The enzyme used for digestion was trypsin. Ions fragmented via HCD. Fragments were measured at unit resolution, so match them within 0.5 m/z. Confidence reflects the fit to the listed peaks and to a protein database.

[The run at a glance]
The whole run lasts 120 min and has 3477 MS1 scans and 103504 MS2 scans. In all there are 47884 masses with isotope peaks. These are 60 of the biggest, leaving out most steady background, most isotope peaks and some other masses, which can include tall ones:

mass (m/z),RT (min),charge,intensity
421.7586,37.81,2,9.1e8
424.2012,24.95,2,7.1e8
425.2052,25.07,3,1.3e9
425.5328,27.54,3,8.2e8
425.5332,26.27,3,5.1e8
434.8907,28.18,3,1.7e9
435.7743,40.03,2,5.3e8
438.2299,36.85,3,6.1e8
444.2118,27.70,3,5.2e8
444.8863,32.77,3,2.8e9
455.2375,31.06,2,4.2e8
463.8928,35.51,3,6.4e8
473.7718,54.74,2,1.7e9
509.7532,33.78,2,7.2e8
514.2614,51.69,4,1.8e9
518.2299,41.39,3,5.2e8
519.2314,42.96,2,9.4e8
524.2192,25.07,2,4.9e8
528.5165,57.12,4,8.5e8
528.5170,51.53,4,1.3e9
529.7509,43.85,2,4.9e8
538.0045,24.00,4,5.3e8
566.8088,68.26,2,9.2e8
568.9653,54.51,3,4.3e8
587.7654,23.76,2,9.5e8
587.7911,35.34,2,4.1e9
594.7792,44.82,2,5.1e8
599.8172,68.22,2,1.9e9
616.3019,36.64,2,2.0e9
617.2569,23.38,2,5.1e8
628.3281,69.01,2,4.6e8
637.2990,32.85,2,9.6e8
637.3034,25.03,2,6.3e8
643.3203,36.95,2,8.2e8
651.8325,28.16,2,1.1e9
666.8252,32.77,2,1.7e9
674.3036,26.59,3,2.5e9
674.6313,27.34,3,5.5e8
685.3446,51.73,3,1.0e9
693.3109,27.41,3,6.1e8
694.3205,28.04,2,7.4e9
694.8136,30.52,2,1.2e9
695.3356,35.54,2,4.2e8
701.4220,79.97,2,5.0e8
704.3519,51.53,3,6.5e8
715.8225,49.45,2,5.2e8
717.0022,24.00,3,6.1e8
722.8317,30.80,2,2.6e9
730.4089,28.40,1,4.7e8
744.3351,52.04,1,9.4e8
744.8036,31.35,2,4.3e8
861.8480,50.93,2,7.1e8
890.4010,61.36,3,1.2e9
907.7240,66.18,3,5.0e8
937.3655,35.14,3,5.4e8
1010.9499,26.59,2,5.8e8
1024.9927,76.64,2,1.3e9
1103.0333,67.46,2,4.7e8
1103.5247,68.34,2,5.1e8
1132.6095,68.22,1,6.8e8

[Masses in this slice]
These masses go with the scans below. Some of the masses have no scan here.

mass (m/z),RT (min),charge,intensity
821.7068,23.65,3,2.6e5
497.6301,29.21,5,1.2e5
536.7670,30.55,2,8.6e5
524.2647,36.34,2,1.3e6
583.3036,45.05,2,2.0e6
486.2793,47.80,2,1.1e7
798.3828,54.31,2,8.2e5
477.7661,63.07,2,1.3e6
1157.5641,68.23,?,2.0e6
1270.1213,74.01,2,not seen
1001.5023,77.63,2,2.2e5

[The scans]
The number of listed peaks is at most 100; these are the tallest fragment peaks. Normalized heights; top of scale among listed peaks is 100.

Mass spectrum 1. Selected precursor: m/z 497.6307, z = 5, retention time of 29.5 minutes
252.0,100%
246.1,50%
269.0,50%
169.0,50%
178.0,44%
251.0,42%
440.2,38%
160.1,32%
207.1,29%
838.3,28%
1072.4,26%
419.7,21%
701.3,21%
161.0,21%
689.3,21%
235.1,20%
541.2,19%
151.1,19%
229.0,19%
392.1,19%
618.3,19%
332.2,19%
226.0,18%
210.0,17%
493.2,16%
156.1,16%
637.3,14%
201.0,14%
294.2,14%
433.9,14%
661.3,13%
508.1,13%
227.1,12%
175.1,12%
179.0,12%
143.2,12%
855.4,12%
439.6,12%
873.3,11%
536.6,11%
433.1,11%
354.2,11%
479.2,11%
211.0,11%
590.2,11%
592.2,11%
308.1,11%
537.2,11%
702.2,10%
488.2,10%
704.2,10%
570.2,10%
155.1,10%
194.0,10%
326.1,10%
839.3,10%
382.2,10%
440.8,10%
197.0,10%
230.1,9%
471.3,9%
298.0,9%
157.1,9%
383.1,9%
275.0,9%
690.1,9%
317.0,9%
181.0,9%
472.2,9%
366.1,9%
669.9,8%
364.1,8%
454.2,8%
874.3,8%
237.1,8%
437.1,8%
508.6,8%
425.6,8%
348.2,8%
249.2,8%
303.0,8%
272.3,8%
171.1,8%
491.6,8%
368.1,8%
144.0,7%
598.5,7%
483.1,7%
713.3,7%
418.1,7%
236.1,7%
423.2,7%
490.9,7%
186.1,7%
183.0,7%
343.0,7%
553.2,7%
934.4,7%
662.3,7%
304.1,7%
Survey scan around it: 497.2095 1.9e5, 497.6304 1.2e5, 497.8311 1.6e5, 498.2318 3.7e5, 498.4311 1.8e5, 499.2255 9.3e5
ID: C[+57.0215]IC[+57.0215]RPGFAPSHEPHHC[+57.0215]TPARP
Reliability: 0.99
Annotated peaks: 246.1 [a2+]; 440.2 [y4+]; 838.3 [y7+]; 1072.4 [y9+]; 419.7 [y7++]; 701.3 [y6+]; 541.2 [y5+]; 873.3 [b7-H2O+]; 590.2 [b4+]; 702.2 [y6+ M+1]; 326.1 [y3-NH3+]; 839.3 [y7+ M+1]; 669.9 [y11++]; 713.3 [y12++]; 423.2 [y4-NH3+]; 343.0 [y3+]; 934.4 [a8+]

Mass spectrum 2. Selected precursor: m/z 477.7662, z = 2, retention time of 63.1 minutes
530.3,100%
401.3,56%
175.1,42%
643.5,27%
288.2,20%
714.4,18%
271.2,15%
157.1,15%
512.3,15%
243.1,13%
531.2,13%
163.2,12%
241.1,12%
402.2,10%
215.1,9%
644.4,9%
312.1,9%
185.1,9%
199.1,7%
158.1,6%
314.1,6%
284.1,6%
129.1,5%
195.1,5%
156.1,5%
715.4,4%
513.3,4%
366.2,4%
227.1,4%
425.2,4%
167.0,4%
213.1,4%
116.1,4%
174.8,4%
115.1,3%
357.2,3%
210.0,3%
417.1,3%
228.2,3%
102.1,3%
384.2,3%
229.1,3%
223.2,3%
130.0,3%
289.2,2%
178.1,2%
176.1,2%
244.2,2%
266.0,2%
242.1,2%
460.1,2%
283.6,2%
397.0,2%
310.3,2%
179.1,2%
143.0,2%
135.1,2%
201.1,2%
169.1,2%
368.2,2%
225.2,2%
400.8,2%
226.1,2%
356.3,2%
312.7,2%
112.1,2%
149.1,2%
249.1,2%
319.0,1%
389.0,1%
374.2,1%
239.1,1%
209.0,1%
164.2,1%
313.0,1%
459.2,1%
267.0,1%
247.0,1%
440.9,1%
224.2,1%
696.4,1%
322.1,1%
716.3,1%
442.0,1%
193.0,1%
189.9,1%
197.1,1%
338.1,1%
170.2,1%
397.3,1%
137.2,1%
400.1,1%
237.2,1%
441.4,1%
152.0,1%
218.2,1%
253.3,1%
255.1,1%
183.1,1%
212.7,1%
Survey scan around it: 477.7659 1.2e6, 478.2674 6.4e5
ID: [-17.0265]-QEALELIR
Reliability: 0.99
Annotated peaks: 530.3 [y4+]; 401.3 [y3+]; 175.1 [y1+]; 643.5 [y5+]; 288.2 [y2+]; 714.4 [y6+]; 271.2 [y2-NH3+]; 157.1 [y1-H2O+]; 512.3 [y4-H2O+]; 531.2 [y4+ M+1]; 241.1 [b2+]; 402.2 [y3+ M+1]; 644.4 [y5+ M+1]; 312.1 [b3+]; 284.1 [a3+]; 715.4 [y6+ M+1]; 425.2 [b4+]; 213.1 [a2+]; 223.2 [b2-H2O+]

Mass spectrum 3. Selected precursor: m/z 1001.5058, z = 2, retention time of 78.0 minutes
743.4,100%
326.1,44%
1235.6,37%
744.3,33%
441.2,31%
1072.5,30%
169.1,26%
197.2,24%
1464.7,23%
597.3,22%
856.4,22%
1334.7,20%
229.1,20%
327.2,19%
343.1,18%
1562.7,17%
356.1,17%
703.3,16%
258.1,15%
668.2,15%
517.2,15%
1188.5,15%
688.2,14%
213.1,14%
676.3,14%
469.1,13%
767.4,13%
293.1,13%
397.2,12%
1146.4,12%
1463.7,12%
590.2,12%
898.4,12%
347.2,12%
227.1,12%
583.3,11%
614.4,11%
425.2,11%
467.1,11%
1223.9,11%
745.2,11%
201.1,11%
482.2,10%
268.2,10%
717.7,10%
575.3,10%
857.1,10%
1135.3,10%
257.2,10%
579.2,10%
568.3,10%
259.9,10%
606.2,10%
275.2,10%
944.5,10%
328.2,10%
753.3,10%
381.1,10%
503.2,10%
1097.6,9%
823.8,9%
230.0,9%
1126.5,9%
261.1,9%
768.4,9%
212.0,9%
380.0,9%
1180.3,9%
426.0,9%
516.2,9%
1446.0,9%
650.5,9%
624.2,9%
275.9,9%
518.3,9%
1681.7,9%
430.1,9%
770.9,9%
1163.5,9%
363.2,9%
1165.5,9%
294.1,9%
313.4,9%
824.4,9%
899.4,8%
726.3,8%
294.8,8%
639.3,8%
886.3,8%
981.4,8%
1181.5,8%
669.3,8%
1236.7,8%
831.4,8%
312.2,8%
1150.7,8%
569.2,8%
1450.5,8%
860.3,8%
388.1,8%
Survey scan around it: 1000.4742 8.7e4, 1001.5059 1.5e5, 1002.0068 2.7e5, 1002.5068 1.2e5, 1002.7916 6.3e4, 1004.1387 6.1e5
ID: GGLDPVEVYESLPEELQK
Reliability: 0.98
Annotated peaks: 743.4 [y6+]; 1235.6 [y10+]; 744.3 [y6+ M+1]; 1072.5 [y9+]; 856.4 [y7+]; 1334.7 [y11+]; 343.1 [b4+]; 1562.7 [y13+]; 258.1 [y2-NH3+]; 668.2 [b7+]; 517.2 [y4+]; 767.4 [b8+]; 1463.7 [y12+]; 275.2 [y2+]; 944.5 [y16++]; 669.3 [b7+ M+1]; 1236.7 [y10+ M+1]; 388.1 [y3+]

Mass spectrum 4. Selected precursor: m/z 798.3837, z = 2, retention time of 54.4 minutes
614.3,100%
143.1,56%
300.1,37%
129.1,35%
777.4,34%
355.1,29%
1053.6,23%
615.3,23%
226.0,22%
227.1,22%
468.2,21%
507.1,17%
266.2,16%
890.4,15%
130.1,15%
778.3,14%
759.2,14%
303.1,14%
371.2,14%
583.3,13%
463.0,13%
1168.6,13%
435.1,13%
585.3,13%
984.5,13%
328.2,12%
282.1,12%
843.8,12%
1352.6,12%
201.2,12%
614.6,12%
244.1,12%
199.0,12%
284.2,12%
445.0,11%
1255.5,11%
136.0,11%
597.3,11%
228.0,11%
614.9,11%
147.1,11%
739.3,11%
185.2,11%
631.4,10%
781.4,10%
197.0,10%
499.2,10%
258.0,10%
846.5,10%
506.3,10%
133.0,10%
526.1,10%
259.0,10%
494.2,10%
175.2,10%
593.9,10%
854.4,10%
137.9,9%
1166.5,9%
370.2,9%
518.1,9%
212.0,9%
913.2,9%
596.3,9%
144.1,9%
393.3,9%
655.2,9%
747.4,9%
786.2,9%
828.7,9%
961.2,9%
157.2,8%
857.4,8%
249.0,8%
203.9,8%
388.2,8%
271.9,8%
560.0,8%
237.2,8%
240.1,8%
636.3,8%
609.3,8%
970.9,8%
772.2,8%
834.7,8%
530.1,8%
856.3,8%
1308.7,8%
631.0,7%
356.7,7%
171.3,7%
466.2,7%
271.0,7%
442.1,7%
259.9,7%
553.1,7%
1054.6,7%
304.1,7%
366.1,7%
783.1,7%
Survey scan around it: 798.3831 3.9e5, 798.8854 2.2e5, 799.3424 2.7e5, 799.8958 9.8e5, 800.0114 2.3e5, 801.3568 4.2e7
ID: ENPSDYLYPEQLK
Reliability: 0.99
Annotated peaks: 614.3 [y5+]; 129.1 [y1-H2O+]; 777.4 [y6+]; 1053.6 [y8+]; 226.0 [b2-H2O+]; 890.4 [y7+]; 778.3 [y6+ M+1]; 371.2 [y3-NH3+]; 1168.6 [y9+]; 1352.6 [y11+]; 244.1 [b2+]; 1255.5 [y10+]; 136.0 [immonium Y]; 597.3 [y5-NH3+]; 147.1 [y1+]; 526.1 [b5-NH3+]; 370.2 [y3-H2O+]; 596.3 [y5-H2O+]; 388.2 [y3+]; 1054.6 [y8+ M+1]

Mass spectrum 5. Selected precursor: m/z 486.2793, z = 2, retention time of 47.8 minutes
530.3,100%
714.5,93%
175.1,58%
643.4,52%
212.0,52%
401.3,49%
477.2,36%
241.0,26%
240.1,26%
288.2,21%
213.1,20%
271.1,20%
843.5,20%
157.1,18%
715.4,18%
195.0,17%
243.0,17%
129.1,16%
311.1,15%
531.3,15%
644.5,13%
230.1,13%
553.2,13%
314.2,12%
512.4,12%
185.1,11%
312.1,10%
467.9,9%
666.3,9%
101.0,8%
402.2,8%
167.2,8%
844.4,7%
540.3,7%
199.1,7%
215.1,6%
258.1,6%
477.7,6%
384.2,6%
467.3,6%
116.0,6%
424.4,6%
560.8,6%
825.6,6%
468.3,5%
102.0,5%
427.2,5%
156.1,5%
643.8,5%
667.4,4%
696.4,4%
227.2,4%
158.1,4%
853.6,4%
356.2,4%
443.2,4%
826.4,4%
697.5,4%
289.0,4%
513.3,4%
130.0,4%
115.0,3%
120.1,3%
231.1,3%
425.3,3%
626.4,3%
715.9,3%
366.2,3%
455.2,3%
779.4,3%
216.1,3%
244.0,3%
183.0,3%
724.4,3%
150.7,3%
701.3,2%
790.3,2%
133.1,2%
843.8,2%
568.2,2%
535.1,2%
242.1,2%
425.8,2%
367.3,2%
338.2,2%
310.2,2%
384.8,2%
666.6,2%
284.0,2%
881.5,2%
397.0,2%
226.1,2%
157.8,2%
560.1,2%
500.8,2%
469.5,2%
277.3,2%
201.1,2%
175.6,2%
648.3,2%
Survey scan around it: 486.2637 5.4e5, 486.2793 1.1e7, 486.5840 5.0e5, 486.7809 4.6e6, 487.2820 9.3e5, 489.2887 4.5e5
Compared with scan 2, the neutral mass is about 17.03 Da heavier. Shared peaks include that scan's y1+, y2+, y3+, y4+, y5+ and y6+. Moved by the same mass: that scan's b2+ to 258.1.
ID: QEALELIR
Reliability: 0.99
Annotated peaks: 530.3 [y4+]; 714.5 [y6+]; 175.1 [y1+]; 643.4 [y5+]; 401.3 [y3+]; 477.2 [precursor-H2O++]; 241.0 [b2-NH3+]; 240.1 [b2-H2O+]; 288.2 [y2+]; 271.1 [y2-NH3+]; 843.5 [y7+]; 157.1 [y1-H2O+]; 715.4 [y6+ M+1]; 311.1 [b3-H2O+]; 531.3 [y4+ M+1]; 230.1 [a2+]; 553.2 [b5-H2O+]; 512.4 [y4-H2O+]; 666.3 [b6-H2O+]; 101.0 [a1+]; 402.2 [y3+ M+1]; 258.1 [b2+]; 825.6 [y7-H2O+]; 696.4 [y6-H2O+]; 779.4 [b7-H2O+]

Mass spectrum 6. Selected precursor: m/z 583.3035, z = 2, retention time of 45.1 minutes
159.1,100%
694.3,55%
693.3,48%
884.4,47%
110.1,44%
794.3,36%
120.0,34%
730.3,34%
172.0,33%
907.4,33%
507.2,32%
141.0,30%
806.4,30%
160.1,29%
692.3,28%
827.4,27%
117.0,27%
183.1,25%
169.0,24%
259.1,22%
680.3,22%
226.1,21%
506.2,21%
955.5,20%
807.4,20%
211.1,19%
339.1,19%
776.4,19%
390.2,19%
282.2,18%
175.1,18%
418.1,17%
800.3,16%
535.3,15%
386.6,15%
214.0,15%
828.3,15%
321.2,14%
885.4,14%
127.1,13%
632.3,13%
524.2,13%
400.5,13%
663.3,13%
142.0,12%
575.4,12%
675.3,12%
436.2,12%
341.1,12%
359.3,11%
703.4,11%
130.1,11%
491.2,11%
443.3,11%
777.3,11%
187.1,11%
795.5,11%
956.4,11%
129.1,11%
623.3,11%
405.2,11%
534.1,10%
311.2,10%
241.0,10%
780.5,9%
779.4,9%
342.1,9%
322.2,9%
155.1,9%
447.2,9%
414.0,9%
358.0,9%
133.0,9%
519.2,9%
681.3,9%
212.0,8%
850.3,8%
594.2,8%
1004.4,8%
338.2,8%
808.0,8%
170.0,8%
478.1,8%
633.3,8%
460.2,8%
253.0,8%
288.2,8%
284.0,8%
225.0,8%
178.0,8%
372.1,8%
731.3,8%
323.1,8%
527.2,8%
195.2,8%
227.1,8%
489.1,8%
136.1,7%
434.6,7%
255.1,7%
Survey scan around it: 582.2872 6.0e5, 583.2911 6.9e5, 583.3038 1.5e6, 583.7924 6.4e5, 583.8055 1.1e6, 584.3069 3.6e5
ID: LPAGPPVSGHFS
Reliability: 0.99
Annotated peaks: 884.4 [y9+]; 110.1 [immonium H]; 120.0 [immonium F]; 730.3 [y7+]; 827.4 [y8+]; 183.1 [a2+]; 955.5 [y10+]; 211.1 [b2+]; 339.1 [b4+]; 776.4 [b9+]; 390.2 [y3+]; 282.2 [b3+]; 418.1 [b5-H2O+]; 828.3 [y8+ M+1]; 321.2 [b4-H2O+]; 885.4 [y9+ M+1]; 632.3 [b7+]; 436.2 [b5+]; 777.3 [b9+ M+1]; 956.4 [y10+ M+1]; 534.1 [y5+]; 311.2 [a4+]; 447.2 [y4+]; 253.0 [y2+]; 372.1 [y3-H2O+]; 731.3 [y7+ M+1]

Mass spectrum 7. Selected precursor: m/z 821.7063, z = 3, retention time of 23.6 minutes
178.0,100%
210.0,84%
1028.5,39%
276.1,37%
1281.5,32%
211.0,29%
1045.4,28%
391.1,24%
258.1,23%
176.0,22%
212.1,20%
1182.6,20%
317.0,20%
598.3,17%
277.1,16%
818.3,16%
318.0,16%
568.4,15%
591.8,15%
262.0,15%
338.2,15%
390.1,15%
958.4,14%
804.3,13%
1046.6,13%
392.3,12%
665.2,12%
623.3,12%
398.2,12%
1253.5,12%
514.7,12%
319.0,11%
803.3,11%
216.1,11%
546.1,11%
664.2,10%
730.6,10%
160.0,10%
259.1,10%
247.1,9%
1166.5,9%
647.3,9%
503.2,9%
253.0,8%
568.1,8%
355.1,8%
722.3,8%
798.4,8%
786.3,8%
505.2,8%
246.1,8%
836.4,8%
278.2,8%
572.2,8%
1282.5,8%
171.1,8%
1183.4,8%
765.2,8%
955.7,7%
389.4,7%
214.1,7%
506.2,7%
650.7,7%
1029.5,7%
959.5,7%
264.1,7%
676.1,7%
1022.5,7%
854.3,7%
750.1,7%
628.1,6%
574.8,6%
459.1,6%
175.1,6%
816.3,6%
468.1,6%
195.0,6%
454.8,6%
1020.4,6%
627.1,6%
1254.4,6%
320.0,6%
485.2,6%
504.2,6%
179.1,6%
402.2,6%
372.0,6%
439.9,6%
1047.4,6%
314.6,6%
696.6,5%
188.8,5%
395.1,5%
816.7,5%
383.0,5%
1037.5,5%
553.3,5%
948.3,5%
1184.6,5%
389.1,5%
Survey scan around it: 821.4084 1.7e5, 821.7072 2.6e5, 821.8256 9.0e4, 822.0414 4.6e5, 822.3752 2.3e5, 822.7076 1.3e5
ID: [+57.0215]-RPGAEPGNEGSTAHSYNQYSQR
Reliability: 0.65
Alternatives: RPGAE[+57.0215]PGNEGSTAHSYNQYSQR (prob. 0.05); something else (prob. 0.30)
Annotated peaks under the best match: 1028.5 [b19-H2O++ or y8-NH3+]; 1281.5 [b13+]; 1045.4 [y8+]; 1182.6 [y9+]; 818.3 [b8-H2O+]; 568.4 [b5+]; 591.8 [y9++]; 390.1 [y3+]; 958.4 [y7+]; 1046.6 [y8+ M+1]; 665.2 [b6+]; 398.2 [y6++]; 1253.5 [y10+]; 664.2 [y5-NH3+]; 647.3 [b6-H2O+]; 722.3 [b7+]; 836.4 [b8+]; 1282.5 [b13+ M+1]; 1183.4 [y9+ M+1]; 214.1 [b1+]; 959.5 [y7+ M+1]; 1022.5 [b10+]; 750.1 [y13++]; 175.1 [y1+]; 1254.4 [y10+ M+1]; 1037.5 [b19++]; 553.3 [y4+]

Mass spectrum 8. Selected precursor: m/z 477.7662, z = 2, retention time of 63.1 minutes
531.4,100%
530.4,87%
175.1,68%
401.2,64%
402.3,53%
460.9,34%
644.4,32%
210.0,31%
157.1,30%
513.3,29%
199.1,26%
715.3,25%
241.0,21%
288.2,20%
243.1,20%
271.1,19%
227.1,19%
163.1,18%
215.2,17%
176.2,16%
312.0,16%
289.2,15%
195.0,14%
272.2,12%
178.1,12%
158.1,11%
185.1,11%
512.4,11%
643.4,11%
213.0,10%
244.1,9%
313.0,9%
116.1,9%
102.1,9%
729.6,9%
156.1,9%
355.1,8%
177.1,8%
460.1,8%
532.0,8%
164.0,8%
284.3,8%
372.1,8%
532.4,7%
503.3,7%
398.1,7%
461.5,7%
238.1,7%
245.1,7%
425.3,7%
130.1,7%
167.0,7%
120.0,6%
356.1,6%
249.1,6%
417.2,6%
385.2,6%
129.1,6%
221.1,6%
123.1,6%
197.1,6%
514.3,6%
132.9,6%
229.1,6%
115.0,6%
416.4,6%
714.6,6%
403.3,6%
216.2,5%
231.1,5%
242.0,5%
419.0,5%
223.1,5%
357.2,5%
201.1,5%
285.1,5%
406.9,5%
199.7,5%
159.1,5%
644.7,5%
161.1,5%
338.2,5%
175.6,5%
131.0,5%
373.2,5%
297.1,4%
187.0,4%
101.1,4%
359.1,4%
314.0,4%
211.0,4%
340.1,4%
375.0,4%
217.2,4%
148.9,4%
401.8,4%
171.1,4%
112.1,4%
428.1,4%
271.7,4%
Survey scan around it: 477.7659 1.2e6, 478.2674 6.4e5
The same precursor as scan 2 and at about the same time. Recurring here: that scan's b2+, b3+, b4+, y1+, y2+, y3+, y4+ and y5+.
ID: [-17.0265]-QEALELIR
Reliability: 0.99
Annotated peaks: 530.4 [y4+]; 175.1 [y1+]; 401.2 [y3+]; 157.1 [y1-H2O+]; 513.3 [y4-NH3+]; 241.0 [b2+]; 288.2 [y2+]; 312.0 [b3+]; 643.4 [y5+]; 213.0 [a2+]; 425.3 [b4+]; 514.3 [y4-NH3+ M+1]; 223.1 [b2-H2O+]; 112.1 [b1+]

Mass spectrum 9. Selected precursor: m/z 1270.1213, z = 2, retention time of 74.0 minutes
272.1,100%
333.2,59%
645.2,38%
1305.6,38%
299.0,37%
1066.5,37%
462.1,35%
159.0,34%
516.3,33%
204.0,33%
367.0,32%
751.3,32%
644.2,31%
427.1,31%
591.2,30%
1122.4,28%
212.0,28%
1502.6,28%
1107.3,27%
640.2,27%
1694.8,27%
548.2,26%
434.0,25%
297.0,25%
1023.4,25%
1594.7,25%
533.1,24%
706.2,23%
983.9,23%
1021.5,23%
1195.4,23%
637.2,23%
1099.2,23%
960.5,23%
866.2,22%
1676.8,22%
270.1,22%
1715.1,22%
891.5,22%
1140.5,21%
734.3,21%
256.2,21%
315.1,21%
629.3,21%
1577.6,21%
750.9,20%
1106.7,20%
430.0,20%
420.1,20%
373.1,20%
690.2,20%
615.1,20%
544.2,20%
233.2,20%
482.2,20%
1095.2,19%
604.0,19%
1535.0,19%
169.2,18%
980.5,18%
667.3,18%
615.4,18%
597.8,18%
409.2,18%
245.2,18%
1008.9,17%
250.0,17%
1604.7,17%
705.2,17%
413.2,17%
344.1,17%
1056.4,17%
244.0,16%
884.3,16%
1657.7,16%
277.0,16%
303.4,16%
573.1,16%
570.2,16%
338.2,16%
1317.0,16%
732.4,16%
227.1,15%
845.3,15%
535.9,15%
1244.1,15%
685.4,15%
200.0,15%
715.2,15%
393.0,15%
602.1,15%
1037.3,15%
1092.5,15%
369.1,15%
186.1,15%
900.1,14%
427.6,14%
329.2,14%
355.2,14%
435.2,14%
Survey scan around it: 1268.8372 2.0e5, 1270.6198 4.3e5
ID: TGLIPSNYVAEQAESIDNPLHEAA
Reliability: 0.65
Alternatives: something else (prob. 0.35)
Annotated peaks: 272.1 [b3+]; 1066.5 [y10+]; 159.0 [b2+]; 751.3 [y7+]; 427.1 [y4+]; 1594.7 [y15+]; 1195.4 [y11+]; 637.2 [y6+]; 866.2 [y8+]; 734.3 [y7-NH3+]; 1577.6 [y15-NH3+]; 482.2 [b5+]; 409.2 [y4-H2O+]; 244.0 [a3+]

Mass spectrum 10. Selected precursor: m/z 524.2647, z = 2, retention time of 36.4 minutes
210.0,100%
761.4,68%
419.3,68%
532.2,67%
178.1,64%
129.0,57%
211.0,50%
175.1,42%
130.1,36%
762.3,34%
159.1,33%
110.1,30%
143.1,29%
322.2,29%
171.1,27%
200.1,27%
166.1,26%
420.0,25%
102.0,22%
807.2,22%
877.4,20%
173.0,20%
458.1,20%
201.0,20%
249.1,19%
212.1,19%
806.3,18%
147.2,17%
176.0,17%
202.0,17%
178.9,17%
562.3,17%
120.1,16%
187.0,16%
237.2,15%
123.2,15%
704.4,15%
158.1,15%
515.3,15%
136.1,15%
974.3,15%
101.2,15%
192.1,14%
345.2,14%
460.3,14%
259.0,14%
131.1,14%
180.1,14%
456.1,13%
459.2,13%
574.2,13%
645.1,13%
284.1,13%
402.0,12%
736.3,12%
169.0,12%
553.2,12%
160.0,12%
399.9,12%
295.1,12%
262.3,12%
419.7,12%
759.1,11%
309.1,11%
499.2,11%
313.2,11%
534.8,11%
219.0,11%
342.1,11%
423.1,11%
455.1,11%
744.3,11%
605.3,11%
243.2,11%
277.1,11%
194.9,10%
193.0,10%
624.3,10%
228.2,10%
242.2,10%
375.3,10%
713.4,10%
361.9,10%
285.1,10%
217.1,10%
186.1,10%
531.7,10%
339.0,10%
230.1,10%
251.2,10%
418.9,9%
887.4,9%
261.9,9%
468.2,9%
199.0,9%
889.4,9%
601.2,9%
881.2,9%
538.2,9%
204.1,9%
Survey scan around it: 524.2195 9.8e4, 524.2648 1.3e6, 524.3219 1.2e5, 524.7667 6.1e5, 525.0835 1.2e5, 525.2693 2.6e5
ID: TGQGGDIPFR
Reliability: 0.99
Annotated peaks: 761.4 [y7+]; 419.3 [y3+]; 532.2 [y4+]; 175.1 [y1+]; 762.3 [y7+ M+1]; 159.1 [b2+]; 322.2 [y2+]; 120.1 [immonium F]; 704.4 [y6+]; 158.1 [y1-NH3+]; 499.2 [b6-NH3+]; 889.4 [y8+]

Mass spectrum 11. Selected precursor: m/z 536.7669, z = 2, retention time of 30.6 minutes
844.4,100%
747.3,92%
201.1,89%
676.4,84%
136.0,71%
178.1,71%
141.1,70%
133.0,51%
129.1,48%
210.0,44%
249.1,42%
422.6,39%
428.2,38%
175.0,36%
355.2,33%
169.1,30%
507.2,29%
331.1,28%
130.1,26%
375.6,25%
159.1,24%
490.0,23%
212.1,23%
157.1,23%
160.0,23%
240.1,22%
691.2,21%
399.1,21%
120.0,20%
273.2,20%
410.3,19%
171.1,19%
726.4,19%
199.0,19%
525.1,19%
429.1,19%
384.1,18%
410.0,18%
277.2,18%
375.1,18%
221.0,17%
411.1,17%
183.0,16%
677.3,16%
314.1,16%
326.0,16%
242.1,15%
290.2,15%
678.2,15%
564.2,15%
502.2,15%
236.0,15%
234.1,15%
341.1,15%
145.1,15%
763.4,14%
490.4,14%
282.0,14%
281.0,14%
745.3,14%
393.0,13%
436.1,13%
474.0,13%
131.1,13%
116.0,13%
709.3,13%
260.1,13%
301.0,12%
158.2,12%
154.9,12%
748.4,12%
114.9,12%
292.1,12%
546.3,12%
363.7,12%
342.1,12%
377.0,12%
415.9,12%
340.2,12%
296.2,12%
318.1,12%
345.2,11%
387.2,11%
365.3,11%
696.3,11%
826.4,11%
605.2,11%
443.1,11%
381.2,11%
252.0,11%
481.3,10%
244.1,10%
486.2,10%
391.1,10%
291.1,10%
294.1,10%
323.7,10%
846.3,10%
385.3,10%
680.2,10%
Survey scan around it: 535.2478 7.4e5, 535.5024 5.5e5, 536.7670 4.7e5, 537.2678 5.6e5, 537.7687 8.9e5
ID: EVPAADLSDR
Reliability: 0.99
Annotated peaks: 844.4 [y8+]; 747.3 [y7+]; 201.1 [a2+]; 676.4 [y6+]; 422.6 [y8++]; 175.0 [y1+]; 157.1 [y1-H2O+]; 677.3 [y6+ M+1]; 290.2 [y2+]; 490.4 [y4+]; 748.4 [y7+ M+1]; 696.3 [b7+]; 826.4 [y8-H2O+]; 605.2 [y5+]

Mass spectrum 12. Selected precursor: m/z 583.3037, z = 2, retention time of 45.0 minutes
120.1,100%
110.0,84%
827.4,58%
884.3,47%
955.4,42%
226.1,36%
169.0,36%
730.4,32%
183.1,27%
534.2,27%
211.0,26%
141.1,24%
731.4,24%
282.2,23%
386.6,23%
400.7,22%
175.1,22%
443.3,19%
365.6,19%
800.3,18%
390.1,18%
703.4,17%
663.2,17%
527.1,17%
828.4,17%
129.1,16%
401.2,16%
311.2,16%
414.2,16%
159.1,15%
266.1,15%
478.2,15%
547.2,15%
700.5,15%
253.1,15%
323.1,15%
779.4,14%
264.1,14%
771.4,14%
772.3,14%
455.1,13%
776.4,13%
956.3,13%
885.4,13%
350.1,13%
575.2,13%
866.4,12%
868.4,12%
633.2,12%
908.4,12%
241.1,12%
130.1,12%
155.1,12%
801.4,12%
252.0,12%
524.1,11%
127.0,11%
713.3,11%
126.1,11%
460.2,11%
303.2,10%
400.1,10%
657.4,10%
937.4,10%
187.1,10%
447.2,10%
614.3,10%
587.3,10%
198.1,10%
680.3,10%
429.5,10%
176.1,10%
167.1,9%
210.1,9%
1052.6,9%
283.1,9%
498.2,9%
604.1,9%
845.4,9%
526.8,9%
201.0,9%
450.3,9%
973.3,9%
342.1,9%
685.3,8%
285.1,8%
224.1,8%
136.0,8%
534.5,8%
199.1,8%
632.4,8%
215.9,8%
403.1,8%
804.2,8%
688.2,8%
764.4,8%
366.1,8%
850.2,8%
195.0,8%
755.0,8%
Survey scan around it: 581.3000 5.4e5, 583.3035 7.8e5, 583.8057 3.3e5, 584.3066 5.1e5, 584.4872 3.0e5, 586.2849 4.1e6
Same precursor as scan 6 and at about the same time. Recurring here: that scan's y2+, y3+, y4+, y5+, y7+, y8+, y9+ and y10+.
ID: LPAGPPVSGHFS
Reliability: 0.99
Annotated peaks: 120.1 [immonium F]; 110.0 [immonium H]; 827.4 [y8+]; 884.3 [y9+]; 955.4 [y10+]; 730.4 [y7+]; 183.1 [a2+]; 534.2 [y5+]; 211.0 [b2+]; 282.2 [b3+]; 390.1 [y3+]; 828.4 [y8+ M+1]; 311.2 [a4+]; 253.1 [y2+]; 264.1 [b3-H2O+]; 776.4 [b9+]; 956.3 [y10+ M+1]; 885.4 [y9+ M+1]; 633.2 [y6+]; 447.2 [y4+]; 614.3 [b7-H2O+]; 1052.6 [y11+]; 632.4 [b7+]; 366.1 [y7++]

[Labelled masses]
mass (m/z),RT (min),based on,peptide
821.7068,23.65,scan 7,[+57.0215]-RPGAEPGNEGSTAHSYNQYSQR (uncertain)
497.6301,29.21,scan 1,C[+57.0215]IC[+57.0215]RPGFAPSHEPHHC[+57.0215]TPARP
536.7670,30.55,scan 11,EVPAADLSDR
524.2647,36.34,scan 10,TGQGGDIPFR
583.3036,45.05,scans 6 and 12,LPAGPPVSGHFS
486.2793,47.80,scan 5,QEALELIR
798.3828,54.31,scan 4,ENPSDYLYPEQLK
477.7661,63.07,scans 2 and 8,[-17.0265]-QEALELIR
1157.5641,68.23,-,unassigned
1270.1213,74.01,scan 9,TGLIPSNYVAEQAESIDNPLHEAA (uncertain)
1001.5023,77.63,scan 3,GGLDPVEVYESLPEELQK